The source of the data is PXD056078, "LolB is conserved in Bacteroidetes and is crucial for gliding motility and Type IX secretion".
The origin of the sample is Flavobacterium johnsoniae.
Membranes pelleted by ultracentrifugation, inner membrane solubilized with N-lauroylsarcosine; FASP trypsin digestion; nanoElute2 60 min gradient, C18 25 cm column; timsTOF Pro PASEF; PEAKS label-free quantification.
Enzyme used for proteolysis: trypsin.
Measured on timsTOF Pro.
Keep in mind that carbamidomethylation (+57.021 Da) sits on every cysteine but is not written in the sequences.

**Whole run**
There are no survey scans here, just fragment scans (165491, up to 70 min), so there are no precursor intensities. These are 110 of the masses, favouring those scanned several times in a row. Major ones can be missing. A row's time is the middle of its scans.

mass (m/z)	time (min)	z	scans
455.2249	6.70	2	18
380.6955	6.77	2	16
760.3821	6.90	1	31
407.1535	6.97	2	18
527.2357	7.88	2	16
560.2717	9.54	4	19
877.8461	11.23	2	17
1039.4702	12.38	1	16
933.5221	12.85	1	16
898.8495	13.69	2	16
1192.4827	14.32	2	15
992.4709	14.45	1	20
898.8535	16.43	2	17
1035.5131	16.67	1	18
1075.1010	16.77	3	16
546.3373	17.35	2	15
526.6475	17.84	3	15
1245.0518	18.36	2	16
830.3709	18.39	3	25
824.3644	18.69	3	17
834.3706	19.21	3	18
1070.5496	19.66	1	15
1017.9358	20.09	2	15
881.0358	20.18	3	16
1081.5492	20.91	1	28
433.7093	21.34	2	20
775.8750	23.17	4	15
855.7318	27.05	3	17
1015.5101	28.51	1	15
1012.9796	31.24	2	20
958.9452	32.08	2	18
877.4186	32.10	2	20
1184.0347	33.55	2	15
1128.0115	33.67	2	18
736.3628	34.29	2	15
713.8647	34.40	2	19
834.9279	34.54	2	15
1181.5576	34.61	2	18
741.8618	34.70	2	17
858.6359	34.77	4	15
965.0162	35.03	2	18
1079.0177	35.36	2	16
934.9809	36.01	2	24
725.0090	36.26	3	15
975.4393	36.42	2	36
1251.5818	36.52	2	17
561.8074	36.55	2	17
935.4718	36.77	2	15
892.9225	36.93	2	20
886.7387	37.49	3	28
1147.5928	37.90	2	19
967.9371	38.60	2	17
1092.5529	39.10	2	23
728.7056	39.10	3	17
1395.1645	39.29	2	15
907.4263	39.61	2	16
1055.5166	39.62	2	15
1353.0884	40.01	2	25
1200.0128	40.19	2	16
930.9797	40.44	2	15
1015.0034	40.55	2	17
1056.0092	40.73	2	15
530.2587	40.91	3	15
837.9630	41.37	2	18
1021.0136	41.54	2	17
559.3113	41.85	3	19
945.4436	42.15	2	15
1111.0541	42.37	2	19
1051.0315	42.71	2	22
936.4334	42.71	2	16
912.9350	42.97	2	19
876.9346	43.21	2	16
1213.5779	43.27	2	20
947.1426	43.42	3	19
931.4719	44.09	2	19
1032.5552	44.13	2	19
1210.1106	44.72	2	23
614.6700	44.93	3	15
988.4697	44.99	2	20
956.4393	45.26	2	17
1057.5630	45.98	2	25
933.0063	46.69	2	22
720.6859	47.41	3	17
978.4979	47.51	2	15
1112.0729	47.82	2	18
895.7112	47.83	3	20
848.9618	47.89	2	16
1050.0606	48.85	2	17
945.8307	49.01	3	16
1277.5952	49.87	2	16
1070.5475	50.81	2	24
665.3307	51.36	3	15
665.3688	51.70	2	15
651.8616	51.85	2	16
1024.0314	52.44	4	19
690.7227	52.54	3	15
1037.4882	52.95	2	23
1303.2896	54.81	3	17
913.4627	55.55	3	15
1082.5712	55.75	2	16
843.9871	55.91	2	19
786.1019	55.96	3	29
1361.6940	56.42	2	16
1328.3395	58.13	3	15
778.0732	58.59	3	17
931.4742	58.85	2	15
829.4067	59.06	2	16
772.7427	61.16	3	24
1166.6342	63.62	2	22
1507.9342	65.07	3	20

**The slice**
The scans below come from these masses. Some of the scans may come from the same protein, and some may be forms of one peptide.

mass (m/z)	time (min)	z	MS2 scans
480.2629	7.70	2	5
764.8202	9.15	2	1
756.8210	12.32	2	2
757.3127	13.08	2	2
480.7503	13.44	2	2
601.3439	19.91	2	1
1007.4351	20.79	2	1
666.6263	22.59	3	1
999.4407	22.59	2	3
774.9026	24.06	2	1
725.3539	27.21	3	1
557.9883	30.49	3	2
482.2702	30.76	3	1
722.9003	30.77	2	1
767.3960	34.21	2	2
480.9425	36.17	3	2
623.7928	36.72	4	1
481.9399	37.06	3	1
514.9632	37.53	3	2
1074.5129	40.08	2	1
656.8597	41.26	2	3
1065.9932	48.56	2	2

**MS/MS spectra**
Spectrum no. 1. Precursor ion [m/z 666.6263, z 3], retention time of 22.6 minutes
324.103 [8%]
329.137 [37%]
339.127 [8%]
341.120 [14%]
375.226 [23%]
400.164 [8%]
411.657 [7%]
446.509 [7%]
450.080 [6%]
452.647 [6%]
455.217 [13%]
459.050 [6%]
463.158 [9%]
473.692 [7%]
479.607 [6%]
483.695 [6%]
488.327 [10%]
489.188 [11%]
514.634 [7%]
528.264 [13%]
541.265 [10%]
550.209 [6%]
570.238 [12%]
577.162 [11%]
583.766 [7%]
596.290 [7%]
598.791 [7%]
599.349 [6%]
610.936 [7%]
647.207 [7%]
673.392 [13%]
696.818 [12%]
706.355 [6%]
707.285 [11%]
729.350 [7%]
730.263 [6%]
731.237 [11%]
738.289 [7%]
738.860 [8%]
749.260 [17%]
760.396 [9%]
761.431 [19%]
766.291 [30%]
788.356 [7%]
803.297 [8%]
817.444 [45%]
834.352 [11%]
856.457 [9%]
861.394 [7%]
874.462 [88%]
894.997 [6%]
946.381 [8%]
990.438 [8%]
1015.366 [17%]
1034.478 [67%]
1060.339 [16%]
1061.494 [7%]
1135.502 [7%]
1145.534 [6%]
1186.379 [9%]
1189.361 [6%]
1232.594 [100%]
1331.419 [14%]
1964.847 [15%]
Top candidate: MQSASTCPTCGGSGQILDK [fairly high, 90%]
Peak assignments:
375.226 → y3+
400.164 → b4-H2O+
599.349 → y5-NH3+
673.392 → y6+
696.818 → y13++
738.289 → a7+
749.260 → b7-NH3+
766.291 → b7+
817.444 → y8+
856.457 → y9-H2O+
861.394 → y17-NH3++
874.462 → y9+
946.381 → b9-H2O+
1034.478 → y10+
1232.594 → y12+

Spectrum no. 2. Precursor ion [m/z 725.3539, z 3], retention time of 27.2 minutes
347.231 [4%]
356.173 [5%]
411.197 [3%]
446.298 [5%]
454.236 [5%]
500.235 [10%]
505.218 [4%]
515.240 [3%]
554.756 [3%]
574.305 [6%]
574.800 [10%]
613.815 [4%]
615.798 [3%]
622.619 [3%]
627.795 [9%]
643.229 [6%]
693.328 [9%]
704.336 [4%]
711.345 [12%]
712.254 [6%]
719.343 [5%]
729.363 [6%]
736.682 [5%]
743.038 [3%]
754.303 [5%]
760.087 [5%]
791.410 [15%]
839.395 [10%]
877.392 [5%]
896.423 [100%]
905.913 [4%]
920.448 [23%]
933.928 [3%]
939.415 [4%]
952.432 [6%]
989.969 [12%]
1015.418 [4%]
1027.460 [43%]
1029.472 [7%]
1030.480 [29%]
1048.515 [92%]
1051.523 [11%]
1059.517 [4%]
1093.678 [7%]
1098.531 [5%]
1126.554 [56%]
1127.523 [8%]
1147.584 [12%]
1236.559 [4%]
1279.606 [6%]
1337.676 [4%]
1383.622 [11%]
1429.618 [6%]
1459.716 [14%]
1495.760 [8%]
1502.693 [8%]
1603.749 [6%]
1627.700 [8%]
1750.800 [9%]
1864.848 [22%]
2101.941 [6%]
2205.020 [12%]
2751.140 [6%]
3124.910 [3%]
Top candidate: RPAEADAQGMVQEDETVSIK [high, 99%]
Peak assignments:
347.231 → y3+
356.173 → b7++
411.197 → b8-H2O++
446.298 → y4+
454.236 → b4+
554.756 → b11-H2O++
574.305 → y10++
627.795 → b12++
693.328 → b7-H2O+
711.345 → b7+
719.343 → precursor-H2O+++
791.410 → y7+
839.395 → b8+
896.423 → b9+
905.913 → b17-NH3++
920.448 → y8+
952.432 → y18-NH3++
1027.460 → b10+
1048.515 → y9+
1147.584 → y10+
1236.559 → b12-H2O+
1383.622 → b13+
1627.700 → b15+

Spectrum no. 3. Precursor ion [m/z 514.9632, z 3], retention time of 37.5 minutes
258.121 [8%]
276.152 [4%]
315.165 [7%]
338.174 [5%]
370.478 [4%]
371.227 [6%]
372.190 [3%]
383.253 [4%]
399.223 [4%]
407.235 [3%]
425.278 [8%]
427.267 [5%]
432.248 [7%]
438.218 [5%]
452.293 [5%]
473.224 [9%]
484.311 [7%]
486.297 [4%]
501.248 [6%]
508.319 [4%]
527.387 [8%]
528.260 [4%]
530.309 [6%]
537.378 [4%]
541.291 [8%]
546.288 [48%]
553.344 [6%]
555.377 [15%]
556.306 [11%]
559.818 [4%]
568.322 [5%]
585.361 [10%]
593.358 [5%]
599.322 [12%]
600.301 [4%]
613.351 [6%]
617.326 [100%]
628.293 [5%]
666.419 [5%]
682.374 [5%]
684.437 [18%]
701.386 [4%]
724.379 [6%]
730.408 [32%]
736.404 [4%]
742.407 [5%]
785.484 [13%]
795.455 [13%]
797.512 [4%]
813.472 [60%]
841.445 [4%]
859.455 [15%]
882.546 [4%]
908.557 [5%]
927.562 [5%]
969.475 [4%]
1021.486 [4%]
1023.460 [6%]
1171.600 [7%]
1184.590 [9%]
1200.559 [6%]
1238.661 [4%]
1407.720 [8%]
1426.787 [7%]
Top candidate: VKLTLEEIANGVEK [high, 99%]
Peak assignments:
276.152 → y2+
407.235 → b7++
425.278 → b4-NH3+
432.248 → y4+
473.224 → int(TLEE)
537.378 → b5-H2O+
546.288 → y5+
555.377 → b5+
599.322 → y6-H2O+
600.301 → y6-NH3+
617.326 → y6+
666.419 → b6-H2O+
684.437 → b6+
730.408 → y7+
795.455 → b7-H2O+
813.472 → b7+
841.445 → y8-H2O+
859.455 → y8+
908.557 → b8-H2O+
1426.787 → y13-NH3+

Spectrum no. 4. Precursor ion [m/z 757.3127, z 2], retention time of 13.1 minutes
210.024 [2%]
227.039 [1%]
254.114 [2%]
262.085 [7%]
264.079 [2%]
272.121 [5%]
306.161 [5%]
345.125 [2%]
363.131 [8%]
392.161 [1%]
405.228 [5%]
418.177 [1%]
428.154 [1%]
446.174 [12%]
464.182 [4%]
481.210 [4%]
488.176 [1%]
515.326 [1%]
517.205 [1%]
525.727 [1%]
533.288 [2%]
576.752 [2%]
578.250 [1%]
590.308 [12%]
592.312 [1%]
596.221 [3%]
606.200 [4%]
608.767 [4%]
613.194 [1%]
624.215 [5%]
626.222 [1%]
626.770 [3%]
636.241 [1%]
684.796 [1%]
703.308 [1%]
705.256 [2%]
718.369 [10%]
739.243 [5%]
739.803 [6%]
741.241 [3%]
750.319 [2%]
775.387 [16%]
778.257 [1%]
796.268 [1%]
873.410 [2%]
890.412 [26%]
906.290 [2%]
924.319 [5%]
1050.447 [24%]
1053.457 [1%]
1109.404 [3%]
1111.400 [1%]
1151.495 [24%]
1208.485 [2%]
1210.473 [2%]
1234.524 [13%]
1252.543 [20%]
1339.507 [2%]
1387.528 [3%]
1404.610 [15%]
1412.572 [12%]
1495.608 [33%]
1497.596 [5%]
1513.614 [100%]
Top candidate: TCTTCN[Deamidated]GQGQVMR [high, 99%]
Peak assignments:
262.085 → b2+
306.161 → y2+
345.125 → b3-H2O+
363.131 → b3+
405.228 → y3+
446.174 → b4-H2O+
464.182 → b4+
525.727 → y9++
533.288 → y4+
590.308 → y5+
596.221 → a5+
606.200 → b5-H2O+
624.215 → b5+
626.770 → y11++
718.369 → y6+
739.243 → b6+
775.387 → y7+
778.257 → b7-H2O+
796.268 → b7+
890.412 → y8+
924.319 → b8+
1050.447 → y9+
1109.404 → b10+
1151.495 → y10+
1208.485 → b11+
1234.524 → y11-H2O+
1252.543 → y11+
1339.507 → b12+
1412.572 → y12+
1513.614 → precursor+

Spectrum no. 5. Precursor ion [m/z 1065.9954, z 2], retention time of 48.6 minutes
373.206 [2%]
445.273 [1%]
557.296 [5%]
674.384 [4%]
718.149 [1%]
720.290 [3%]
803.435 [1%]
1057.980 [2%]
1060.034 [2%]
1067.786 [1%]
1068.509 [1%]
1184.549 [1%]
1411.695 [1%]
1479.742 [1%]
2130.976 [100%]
Top candidate: [Gln->pyro-Glu]-QFFENALNDEHFVPSPEK [fairly high, 90%]
Peak assignments:
373.206 → y3+
557.296 → y5+
720.290 → b6+
803.435 → y7+
1184.549 → y10+
1411.695 → y12+
2130.976 → precursor+

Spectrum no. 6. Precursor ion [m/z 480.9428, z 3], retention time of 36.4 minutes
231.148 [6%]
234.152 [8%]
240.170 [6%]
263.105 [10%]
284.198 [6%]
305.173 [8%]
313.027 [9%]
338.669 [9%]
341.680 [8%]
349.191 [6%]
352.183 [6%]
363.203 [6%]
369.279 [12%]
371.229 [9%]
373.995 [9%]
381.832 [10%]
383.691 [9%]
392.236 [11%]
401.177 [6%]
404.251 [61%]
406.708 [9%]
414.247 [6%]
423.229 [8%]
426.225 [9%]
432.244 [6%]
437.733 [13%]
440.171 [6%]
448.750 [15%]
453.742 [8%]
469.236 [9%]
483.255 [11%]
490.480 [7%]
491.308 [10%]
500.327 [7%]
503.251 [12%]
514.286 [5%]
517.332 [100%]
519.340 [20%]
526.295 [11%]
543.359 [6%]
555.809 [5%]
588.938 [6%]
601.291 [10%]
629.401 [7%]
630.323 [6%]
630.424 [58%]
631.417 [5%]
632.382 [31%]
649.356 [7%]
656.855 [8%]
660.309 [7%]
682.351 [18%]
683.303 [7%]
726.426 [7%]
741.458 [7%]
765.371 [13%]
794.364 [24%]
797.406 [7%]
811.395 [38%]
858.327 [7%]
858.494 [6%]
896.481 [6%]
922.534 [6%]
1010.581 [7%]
Top candidate: KKDFYEILGISK [high, 99%]
Peak assignments:
240.170 → b2-NH3+
284.198 → int(ILG)
341.680 → b5++
371.229 → y7-H2O++
404.251 → y4+
453.742 → b7-H2O++
517.332 → y5+
526.295 → y9-H2O++
630.424 → y6+
656.855 → y11++
682.351 → b5+
741.458 → y7-H2O+
794.364 → b6-NH3+
811.395 → b6+
922.534 → y8+

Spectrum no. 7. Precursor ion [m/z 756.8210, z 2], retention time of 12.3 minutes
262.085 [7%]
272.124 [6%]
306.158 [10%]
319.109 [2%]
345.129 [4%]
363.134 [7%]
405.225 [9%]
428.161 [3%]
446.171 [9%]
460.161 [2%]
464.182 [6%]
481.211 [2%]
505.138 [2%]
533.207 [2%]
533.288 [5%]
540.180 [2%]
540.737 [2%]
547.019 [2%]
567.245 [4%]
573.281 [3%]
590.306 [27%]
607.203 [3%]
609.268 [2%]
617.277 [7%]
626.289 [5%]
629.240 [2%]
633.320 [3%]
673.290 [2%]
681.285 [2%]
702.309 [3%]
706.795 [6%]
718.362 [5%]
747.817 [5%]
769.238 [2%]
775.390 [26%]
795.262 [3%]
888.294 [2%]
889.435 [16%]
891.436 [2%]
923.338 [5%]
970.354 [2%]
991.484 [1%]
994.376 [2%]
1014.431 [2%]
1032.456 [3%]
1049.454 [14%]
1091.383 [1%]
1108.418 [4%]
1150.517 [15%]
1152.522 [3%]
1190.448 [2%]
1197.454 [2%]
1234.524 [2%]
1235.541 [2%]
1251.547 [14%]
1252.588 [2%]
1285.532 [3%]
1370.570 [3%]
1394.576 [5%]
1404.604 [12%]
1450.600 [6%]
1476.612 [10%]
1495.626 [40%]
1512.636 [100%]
Relative to scan 4, this peptide measures about 0.98 Da lighter. Recurring here: that scan's b3+, b4+, y2+, y3+, y4+, y5+, y6+ and y7+. Moved by the same mass: scan 4's b8+ to 923.338, b10+ to 1108.418, y8+ to 889.435, y9+ to 1049.454, y10+ to 1150.517.
Top candidate: TCTTCNGQGQVMR [high, 99%]
Peak assignments:
262.085 → b2+
306.158 → y2+
345.129 → b3-H2O+
363.134 → b3+
405.225 → y3+
446.171 → b4-H2O+
460.161 → int(CNGQ)
464.182 → b4+
533.288 → y4+
567.245 → y10-NH3++
573.281 → y5-NH3+
590.306 → y5+
617.277 → y11-H2O++
626.289 → y11++
718.362 → y6+
747.817 → precursor-H2O++
775.390 → y7+
795.262 → b7+
889.435 → y8+
923.338 → b8+
1049.454 → y9+
1091.383 → b10-NH3+
1108.418 → b10+
1150.517 → y10+
1190.448 → b11-NH3+
1234.524 → y11-NH3+
1251.547 → y11+
1394.576 → y12-NH3+
1512.636 → precursor+

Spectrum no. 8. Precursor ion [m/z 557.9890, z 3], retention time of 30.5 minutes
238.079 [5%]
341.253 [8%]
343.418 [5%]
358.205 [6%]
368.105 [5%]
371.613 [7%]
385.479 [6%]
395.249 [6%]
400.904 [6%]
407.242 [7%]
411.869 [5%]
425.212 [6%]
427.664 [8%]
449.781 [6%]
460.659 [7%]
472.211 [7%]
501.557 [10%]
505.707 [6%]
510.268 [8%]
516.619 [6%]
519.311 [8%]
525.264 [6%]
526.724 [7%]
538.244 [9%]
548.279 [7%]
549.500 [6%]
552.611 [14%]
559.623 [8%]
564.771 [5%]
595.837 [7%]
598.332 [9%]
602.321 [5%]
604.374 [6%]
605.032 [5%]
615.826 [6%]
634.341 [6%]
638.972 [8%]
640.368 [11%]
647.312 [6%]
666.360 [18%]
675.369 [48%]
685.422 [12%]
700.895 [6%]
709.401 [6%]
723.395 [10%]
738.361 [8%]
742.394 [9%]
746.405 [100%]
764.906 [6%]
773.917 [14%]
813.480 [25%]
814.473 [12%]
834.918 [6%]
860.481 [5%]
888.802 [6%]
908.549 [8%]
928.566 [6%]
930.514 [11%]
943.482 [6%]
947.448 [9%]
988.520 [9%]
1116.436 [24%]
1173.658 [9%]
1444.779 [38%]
Relative to scan 3, this peptide measures about 129.08 Da heavier. The peaks in common include that scan's b7+ and b7++. Moved by the same mass: that scan's y5+ to 675.369 (y6+ here), y6+ to 746.405 (y7+ here), y8+ to 988.520 (y9+ here).
Top candidate: VKLTLEEIAN[Deamidated]GVEKK [medium, 80%]
Peak assignments:
341.253 → b3+
407.242 → b7++
615.826 → y11++
666.360 → y12++
675.369 → y6+
746.405 → y7+
813.480 → b7+
908.549 → b8-H2O+
988.520 → y9+
1444.779 → y13+

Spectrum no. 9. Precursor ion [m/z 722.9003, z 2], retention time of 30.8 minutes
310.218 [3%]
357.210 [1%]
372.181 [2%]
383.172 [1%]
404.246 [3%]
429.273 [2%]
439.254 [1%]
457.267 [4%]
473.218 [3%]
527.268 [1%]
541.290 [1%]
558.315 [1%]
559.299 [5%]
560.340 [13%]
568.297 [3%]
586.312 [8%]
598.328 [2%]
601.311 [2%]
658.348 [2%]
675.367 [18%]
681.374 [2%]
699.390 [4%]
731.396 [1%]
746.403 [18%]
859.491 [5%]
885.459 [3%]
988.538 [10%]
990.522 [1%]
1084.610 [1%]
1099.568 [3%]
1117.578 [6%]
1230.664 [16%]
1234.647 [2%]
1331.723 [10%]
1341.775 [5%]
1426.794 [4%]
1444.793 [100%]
Top candidate: LTLEEIAN[Deamidated]GVEKK [high, 99%]
Peak assignments:
310.218 → b3-H2O+
404.246 → y3+
429.273 → a4+
439.254 → b4-H2O+
457.267 → b4+
558.315 → a5+
559.299 → y10++
560.340 → y5+
568.297 → b5-H2O+
586.312 → b5+
658.348 → y6-NH3+
675.367 → y6+
681.374 → b6-H2O+
699.390 → b6+
746.403 → y7+
859.491 → y8+
885.459 → b8+
988.538 → y9+
1099.568 → y10-H2O+
1117.578 → y10+
1230.664 → y11+
1331.723 → y12+
1444.793 → precursor+

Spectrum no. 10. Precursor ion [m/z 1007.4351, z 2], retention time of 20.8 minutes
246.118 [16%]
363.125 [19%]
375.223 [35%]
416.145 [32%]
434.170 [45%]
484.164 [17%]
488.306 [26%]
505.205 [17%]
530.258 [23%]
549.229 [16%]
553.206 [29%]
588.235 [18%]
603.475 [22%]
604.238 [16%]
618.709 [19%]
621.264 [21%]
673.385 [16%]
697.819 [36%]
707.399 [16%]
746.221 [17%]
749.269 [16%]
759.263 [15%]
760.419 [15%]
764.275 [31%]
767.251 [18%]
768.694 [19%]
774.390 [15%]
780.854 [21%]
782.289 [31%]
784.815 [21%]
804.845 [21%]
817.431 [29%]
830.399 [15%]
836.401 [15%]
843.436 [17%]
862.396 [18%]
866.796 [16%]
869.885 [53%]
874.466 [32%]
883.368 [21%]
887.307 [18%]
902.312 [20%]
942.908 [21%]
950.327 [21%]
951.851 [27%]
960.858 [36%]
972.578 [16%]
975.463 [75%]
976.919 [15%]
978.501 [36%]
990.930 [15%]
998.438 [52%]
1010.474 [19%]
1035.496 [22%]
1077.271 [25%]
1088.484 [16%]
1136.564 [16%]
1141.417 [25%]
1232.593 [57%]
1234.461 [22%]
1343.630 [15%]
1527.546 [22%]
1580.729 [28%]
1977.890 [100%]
Against scan 1, this peptide measures about 16.00 Da heavier. Recurring here: scan 1's y3+, y6+, y8+, y9+ and y12+. Shifted by that mass: scan 1's b7+ to 782.289.
Top candidate: M[Oxidation]QSASTCPTCGGSGQILDK [high, 99%]
Peak assignments:
375.223 → y3+
434.170 → b4+
488.306 → y4+
604.238 → b6-H2O+
673.385 → y6+
760.419 → y7+
764.275 → b7-H2O+
782.289 → b7+
817.431 → y8+
869.885 → y17++
874.466 → y9+
998.438 → precursor-H2O++
1232.593 → y12+
1580.729 → y15+

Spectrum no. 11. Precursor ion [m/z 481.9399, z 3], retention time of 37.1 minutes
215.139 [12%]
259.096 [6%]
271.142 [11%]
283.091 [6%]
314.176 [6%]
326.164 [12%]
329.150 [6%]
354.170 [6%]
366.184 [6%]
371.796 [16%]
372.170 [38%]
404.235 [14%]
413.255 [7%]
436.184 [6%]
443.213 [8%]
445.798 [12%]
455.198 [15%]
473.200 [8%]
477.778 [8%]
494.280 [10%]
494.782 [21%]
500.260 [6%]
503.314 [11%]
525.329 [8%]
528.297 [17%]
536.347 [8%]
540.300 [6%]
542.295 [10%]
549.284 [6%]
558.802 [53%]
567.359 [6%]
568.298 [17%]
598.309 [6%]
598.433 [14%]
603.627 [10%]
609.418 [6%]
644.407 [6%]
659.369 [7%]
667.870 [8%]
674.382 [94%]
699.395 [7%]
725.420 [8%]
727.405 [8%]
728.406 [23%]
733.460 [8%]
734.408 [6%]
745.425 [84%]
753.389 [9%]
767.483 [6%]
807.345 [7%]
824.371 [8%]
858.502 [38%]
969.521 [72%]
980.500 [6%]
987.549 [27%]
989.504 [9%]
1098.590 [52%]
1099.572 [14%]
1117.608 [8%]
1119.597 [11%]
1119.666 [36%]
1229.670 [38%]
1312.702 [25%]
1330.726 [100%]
Against scan 9, the neutral mass is about 0.99 Da lighter. The peaks in common include that scan's b6+. Moved by the same mass, divided by the ion's charge: scan 9's y6+ to 674.382, y7+ to 745.425, y8+ to 858.502, y9+ to 987.549, y10++ to 558.802.
Top candidate: LTLEEIANGVEKK [high, 99%]
Peak assignments:
215.139 → b2+
271.142 → int(NGV)
443.213 → int(EEIA)
494.280 → y9++
503.314 → y4+
558.802 → y10++
568.298 → b5-H2O+
674.382 → y6+
699.395 → b6+
727.405 → y7-H2O+
728.406 → y7-NH3+
745.425 → y7+
858.502 → y8+
969.521 → y9-H2O+
987.549 → y9+
1098.590 → y10-H2O+
1099.572 → y10-NH3+
1229.670 → y11+
1312.702 → y12-H2O+
1330.726 → y12+

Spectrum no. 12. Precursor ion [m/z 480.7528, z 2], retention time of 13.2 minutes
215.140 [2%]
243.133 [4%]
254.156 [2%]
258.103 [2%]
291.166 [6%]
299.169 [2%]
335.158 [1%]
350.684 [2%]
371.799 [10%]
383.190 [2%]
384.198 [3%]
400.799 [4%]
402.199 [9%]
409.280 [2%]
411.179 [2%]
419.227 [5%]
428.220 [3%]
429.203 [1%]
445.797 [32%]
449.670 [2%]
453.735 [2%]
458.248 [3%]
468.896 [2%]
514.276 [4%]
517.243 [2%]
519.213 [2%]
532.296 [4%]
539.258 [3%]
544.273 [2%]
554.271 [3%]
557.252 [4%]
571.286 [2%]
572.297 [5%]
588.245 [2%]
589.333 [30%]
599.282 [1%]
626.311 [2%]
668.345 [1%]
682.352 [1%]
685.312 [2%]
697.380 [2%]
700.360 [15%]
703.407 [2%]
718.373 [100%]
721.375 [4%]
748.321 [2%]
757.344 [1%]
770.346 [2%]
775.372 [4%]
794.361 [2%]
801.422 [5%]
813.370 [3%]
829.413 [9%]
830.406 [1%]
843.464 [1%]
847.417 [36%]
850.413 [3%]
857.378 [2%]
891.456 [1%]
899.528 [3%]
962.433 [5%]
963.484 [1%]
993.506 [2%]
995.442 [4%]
Top candidate: LEEGIQSGK [high, 99%]
Peak assignments:
215.140 → a2+
243.133 → b2+
291.166 → y3+
350.684 → y7-H2O++
402.199 → y4-NH3+
419.227 → y4+
429.203 → b4+
572.297 → y6-NH3+
589.333 → y6+
700.360 → y7-H2O+
718.373 → y7+
829.413 → y8-H2O+
847.417 → y8+

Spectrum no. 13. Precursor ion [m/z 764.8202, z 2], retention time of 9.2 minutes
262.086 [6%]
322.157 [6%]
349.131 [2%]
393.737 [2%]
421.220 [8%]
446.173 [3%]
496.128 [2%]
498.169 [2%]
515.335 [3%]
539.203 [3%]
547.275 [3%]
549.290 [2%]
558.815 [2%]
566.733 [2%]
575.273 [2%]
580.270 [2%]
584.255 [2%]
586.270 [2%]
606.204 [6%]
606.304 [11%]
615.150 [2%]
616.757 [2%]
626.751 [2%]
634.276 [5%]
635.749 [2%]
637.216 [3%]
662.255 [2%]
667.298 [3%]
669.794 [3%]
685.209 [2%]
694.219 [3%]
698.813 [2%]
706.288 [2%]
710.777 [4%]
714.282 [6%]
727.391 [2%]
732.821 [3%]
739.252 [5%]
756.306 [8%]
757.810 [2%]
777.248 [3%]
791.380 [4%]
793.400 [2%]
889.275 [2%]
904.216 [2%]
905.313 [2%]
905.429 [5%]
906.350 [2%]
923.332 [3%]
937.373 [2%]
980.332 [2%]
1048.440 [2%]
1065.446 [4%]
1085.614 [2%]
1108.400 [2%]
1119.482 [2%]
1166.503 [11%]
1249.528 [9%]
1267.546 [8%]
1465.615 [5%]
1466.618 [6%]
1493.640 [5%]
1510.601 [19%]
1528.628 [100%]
Compared with scan 7, this peptide measures about 16.00 Da heavier. Shared peaks include scan 7's b2+, b8+ and b10+. Shifted by that mass: scan 7's y2+ to 322.157, y3+ to 421.220, y4+ to 549.290, y5+ to 606.304, y7+ to 791.380.
Top candidate: TCTTCNGQGQVM[Oxidation]R [high, 99%]
Peak assignments:
262.086 → b2+
322.157 → y2+
421.220 → y3+
446.173 → b4-H2O+
549.290 → y4+
606.204 → b5-H2O+
606.304 → y5+
634.276 → y11++
714.282 → y12++
732.821 → precursor-CH4SO++
756.306 → precursor-NH3++
791.380 → y7+
905.313 → b8-H2O+
905.429 → y8+
923.332 → b8+
1048.440 → y9-NH3+
1065.446 → y9+
1108.400 → b10+
1166.503 → y10+
1249.528 → y11-H2O+
1267.546 → y11+
1528.628 → precursor+

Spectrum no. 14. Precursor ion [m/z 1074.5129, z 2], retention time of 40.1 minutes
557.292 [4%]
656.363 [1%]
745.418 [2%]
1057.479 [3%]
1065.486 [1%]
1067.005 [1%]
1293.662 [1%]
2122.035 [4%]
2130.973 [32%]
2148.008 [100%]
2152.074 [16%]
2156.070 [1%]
Top candidate: QFFENALNDEHFVPSPEK [low, 60%]
Peak assignments:
557.292 → y5+
656.363 → y6+
1065.486 → precursor-H2O++
2148.008 → precursor+

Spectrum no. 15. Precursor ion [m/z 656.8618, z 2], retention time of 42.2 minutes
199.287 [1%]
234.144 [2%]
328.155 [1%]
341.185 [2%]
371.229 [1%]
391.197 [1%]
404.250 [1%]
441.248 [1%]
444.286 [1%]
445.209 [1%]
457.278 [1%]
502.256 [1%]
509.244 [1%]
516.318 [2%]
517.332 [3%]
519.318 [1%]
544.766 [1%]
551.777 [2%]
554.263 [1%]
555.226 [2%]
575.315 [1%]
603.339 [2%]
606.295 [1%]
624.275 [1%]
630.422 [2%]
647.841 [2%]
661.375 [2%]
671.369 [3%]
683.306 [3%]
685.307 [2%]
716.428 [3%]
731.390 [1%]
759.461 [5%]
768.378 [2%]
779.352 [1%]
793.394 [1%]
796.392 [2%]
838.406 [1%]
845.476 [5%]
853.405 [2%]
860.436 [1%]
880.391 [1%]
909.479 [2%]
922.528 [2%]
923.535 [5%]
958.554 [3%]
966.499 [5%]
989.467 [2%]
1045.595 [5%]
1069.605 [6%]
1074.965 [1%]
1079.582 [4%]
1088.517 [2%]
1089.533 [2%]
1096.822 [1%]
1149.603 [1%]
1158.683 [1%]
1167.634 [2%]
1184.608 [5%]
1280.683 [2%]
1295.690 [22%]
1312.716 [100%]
Relative to scan 6, this peptide measures about 128.10 Da lighter. Recurring here: scan 6's y4+, y5+, y6+ and y8+. Moved by the same mass: that scan's b5+ to 554.263 (b4+ here), b6+ to 683.306 (b5+ here).
Top candidate: KDFYEILGISK [high, 99%]
Peak assignments:
234.144 → y2+
371.229 → y7-H2O++
391.197 → b3+
404.250 → y4+
517.332 → y5+
554.263 → b4+
630.422 → y6+
683.306 → b5+
759.461 → y7+
779.352 → b6-NH3+
796.392 → b6+
909.479 → b7+
922.528 → y8+
966.499 → b8+
1069.605 → y9+
1079.582 → b9+
1149.603 → b10-NH3+
1184.608 → y10+
1312.716 → precursor+

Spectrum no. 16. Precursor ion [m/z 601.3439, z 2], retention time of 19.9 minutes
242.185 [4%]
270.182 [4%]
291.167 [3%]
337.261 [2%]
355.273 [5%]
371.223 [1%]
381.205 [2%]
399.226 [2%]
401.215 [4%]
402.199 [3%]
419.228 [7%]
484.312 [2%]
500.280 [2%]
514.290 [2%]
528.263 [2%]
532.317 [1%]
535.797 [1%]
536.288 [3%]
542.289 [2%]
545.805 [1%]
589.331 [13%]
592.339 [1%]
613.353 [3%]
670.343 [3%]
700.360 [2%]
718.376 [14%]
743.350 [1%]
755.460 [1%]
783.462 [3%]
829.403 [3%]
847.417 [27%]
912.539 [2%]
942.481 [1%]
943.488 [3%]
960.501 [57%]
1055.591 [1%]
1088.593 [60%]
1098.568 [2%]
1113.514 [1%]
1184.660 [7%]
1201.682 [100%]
Compared with scan 12, this peptide measures about 241.18 Da heavier. Shared peaks include that scan's y3+, y4+, y6+, y7+ and y8+. Shifted by that mass: scan 12's b2+ to 484.312 (b4+ here).
Top candidate: IKLEEGIQSGK [high, 99%]
Peak assignments:
242.185 → b2+
291.167 → y3+
337.261 → b3-H2O+
355.273 → b3+
401.215 → y4-H2O+
402.199 → y4-NH3+
419.228 → y4+
484.312 → b4+
514.290 → y5-H2O+
532.317 → y5+
535.797 → y10-H2O++
536.288 → y10-NH3++
589.331 → y6+
592.339 → precursor-H2O++
613.353 → b5+
700.360 → y7-H2O+
718.376 → y7+
783.462 → b7+
829.403 → y8-H2O+
847.417 → y8+
942.481 → y9-H2O+
943.488 → y9-NH3+
960.501 → y9+
1055.591 → b10+
1088.593 → y10+
1201.682 → precursor+

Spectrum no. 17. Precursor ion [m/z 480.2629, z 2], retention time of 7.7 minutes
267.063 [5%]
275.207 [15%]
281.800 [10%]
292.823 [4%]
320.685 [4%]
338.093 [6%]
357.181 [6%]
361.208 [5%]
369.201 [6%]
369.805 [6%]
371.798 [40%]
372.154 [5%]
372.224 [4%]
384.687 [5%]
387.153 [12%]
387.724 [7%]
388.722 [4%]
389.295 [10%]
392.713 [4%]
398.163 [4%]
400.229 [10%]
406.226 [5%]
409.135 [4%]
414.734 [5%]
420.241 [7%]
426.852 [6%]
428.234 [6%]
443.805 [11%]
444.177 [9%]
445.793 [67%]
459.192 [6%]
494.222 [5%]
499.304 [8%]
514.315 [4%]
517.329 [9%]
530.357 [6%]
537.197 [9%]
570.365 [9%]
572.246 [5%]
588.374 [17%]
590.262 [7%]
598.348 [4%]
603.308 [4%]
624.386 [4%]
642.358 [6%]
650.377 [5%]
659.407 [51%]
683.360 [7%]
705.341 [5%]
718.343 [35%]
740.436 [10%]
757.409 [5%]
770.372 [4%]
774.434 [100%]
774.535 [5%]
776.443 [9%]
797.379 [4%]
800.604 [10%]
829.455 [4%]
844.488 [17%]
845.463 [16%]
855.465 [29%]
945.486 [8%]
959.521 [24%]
Top candidate: NADAAEIKK [high, 99%]
Peak assignments:
275.207 → y2+
372.154 → b4+
387.153 → int(DAAE)
387.724 → y7++
414.734 → y8-NH3++
517.329 → y4+
570.365 → y5-H2O+
588.374 → y5+
659.407 → y6+
757.409 → y7-NH3+
774.434 → y7+
845.463 → y8+

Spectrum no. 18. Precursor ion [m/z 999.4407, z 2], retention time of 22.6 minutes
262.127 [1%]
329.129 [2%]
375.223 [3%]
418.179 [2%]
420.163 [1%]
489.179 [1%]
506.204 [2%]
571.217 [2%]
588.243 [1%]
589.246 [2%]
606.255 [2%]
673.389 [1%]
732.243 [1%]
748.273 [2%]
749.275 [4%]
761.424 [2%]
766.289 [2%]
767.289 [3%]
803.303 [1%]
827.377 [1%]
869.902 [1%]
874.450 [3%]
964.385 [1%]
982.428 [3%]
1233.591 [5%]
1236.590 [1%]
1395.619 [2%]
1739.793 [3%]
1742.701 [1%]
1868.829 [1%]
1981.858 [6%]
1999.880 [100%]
Same neutral mass as scan 1, at another charge and at about the same time. Recurring here: that scan's b7+, y3+, y6+ and y9+.
Top candidate: MQSASTCPTCGGSGQILDK [fairly high, 90%]
Peak assignments:
329.129 → b3-H2O+
375.223 → y3+
418.179 → b4+
588.243 → b6-H2O+
606.255 → b6+
673.389 → y6+
748.273 → b7-H2O+
766.289 → b7+
869.902 → y17++
874.450 → y9+
964.385 → b9+

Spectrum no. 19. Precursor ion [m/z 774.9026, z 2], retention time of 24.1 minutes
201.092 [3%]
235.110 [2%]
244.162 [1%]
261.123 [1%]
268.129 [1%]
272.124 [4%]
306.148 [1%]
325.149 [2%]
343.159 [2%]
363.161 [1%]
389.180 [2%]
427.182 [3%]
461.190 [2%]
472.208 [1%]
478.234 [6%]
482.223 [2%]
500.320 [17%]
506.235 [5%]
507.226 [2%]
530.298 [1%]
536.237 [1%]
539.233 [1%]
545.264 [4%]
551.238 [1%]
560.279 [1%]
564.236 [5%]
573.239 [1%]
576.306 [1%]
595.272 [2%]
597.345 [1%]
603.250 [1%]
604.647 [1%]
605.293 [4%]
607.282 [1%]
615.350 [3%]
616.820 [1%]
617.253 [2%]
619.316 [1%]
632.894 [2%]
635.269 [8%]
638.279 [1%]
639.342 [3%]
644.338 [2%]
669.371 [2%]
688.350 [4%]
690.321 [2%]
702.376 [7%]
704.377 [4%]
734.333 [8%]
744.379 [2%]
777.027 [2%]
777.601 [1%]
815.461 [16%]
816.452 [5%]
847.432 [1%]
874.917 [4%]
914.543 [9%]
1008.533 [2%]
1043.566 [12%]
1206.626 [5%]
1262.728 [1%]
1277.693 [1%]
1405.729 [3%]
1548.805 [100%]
Top candidate: AAEAYEVLSDPQKK [high, 99%]
Peak assignments:
272.124 → b3+
325.149 → b4-H2O+
343.159 → b4+
500.320 → y4+
597.345 → y5-H2O+
615.350 → y5+
617.253 → b6-H2O+
635.269 → b6+
639.342 → y11++
702.376 → y6+
734.333 → b7+
815.461 → y7+
847.432 → b8+
914.543 → y8+
1043.566 → y9+
1206.626 → y10+
1277.693 → y11+

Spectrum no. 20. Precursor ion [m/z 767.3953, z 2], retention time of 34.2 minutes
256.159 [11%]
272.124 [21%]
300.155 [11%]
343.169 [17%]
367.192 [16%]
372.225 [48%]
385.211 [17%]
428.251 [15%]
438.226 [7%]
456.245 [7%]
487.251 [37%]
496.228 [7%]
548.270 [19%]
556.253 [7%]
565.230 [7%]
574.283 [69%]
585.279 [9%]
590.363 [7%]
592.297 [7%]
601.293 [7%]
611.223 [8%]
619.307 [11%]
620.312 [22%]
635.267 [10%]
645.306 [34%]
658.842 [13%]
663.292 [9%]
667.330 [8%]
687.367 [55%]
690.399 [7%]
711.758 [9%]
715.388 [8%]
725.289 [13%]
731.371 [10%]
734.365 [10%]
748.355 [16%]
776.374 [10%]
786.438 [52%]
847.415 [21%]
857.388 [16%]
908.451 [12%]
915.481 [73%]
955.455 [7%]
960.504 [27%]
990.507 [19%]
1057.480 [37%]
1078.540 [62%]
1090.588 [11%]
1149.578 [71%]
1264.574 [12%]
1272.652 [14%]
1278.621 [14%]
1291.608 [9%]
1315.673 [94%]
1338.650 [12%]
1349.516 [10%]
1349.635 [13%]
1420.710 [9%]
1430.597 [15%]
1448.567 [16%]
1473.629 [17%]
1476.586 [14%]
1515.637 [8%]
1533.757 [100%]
Top candidate: LAAEAYEVLSDPQK [high, 99%]
Peak assignments:
272.124 → int(AAE)
367.192 → b4-H2O+
372.225 → y3+
385.211 → b4+
428.251 → a5+
456.245 → b5+
487.251 → y4+
574.283 → y5+
601.293 → b6-H2O+
619.307 → b6+
687.367 → y6+
748.355 → b7+
786.438 → y7+
847.415 → b8+
915.481 → y8+
960.504 → b9+
1078.540 → y9+
1149.578 → y10+
1278.621 → y11+
1420.710 → y13+

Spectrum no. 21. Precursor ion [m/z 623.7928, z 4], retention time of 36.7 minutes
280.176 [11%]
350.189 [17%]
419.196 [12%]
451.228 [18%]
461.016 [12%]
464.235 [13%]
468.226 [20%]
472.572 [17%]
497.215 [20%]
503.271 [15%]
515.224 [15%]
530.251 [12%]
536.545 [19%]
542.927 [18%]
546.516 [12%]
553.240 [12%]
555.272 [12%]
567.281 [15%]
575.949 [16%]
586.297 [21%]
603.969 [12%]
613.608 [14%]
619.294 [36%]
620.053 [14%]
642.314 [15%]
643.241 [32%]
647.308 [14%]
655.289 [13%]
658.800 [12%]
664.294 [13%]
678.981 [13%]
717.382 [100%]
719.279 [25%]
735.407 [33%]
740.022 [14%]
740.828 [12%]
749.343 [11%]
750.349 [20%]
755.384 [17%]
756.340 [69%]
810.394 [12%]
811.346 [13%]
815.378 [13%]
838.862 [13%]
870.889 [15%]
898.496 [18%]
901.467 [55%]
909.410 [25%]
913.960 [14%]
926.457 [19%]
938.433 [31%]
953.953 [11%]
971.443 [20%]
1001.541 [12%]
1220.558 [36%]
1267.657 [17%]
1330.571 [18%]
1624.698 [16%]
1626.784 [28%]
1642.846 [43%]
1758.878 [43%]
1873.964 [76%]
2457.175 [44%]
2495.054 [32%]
Top candidate: QFFENALNDEHFVPSPEKSEK [low, 60%]
Peak assignments:
350.189 → y6-H2O++
451.228 → y8++
619.294 → precursor-H2O++++
664.294 → b11-H2O++
717.382 → y6+
756.340 → y13-NH3++
901.467 → y8+
913.960 → y16++
1267.657 → y11-NH3+

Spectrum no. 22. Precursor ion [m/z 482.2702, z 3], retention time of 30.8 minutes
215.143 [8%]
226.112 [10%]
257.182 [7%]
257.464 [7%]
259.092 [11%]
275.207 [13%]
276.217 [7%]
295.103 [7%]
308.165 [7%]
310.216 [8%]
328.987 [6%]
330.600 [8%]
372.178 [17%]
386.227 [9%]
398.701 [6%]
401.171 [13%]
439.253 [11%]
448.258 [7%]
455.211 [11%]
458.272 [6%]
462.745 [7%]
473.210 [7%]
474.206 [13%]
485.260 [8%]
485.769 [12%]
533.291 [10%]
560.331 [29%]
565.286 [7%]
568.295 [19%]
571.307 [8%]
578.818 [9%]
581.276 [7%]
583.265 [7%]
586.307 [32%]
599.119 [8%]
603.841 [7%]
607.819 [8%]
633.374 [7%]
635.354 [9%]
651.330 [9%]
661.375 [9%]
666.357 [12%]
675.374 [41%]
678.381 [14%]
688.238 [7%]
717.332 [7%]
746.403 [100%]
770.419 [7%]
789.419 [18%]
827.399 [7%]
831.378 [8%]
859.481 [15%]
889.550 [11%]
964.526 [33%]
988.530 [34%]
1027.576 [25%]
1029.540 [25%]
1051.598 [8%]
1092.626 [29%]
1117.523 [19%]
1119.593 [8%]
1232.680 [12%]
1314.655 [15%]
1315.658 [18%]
Same neutral mass as scan 9, at another charge and at about the same time. Shared peaks include scan 9's b5+, y5+, y6+, y7+, y8+ and y9+.
Top candidate: LTLEEIAN[Deamidated]GVEKK [high, 99%]
Peak assignments:
215.143 → b2+
259.092 → int(EE)
275.207 → y2+
310.216 → b3-H2O+
372.178 → int(LEE)
439.253 → b4-H2O+
485.260 → int(LEEI)
485.769 → y9-H2O++
560.331 → y5+
568.295 → b5-H2O+
586.307 → b5+
666.357 → y12++
675.374 → y6+
746.403 → y7+
770.419 → b7+
859.481 → y8+
988.530 → y9+
1314.655 → y12-NH3+
1315.658 → y12-NH3+ isotope

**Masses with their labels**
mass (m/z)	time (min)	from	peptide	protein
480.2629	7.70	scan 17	NADAAEIKK	dnaJ
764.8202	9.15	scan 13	TCTTCNGQGQVM[Oxidation]R	dnaJ
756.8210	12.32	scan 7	TCTTCNGQGQVMR	dnaJ
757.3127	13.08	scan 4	TCTTCN[Deamidated]GQGQVMR	dnaJ
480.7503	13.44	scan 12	LEEGIQSGK	dnaJ
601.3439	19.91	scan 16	IKLEEGIQSGK	dnaJ
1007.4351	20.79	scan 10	M[Oxidation]QSASTCPTCGGSGQILDK	dnaJ
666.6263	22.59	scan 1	MQSASTCPTCGGSGQILDK	dnaJ
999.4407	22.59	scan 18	MQSASTCPTCGGSGQILDK	dnaJ
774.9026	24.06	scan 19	AAEAYEVLSDPQKK	dnaJ
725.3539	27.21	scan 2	RPAEADAQGMVQEDETVSIK	dnaJ
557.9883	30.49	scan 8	VKLTLEEIAN[Deamidated]GVEKK (uncertain)	dnaJ, if the peptide is right
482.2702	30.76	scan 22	LTLEEIAN[Deamidated]GVEKK	dnaJ
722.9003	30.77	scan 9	LTLEEIAN[Deamidated]GVEKK	dnaJ
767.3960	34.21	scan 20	LAAEAYEVLSDPQK	dnaJ
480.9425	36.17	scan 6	KKDFYEILGISK	dnaJ
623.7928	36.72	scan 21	QFFENALNDEHFVPSPEKSEK (uncertain)	dnaJ, if the peptide is right
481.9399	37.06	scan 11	LTLEEIANGVEKK	dnaJ
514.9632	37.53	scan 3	VKLTLEEIANGVEK	dnaJ
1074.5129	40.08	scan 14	QFFENALNDEHFVPSPEK (uncertain)	dnaJ, if the peptide is right
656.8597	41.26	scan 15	KDFYEILGISK	dnaJ
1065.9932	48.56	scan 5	[Gln->pyro-Glu]-QFFENALNDEHFVPSPEK	dnaJ

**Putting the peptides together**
- Scans 1, 2, 3, 4, 5, 6, 7, 9, 10, 11, 12, 13, 15, 16, 17, 18, 19, 20 and 22: 13 peptides of Chaperone protein DnaJ (dnaJ, A5F9S3). These scans cover residues 2-22, 48-62, 124-138, 154-166, 175-213, 289-299 and 337-354 of its 368 residues. Scans 8, 14 and 21 may belong here too.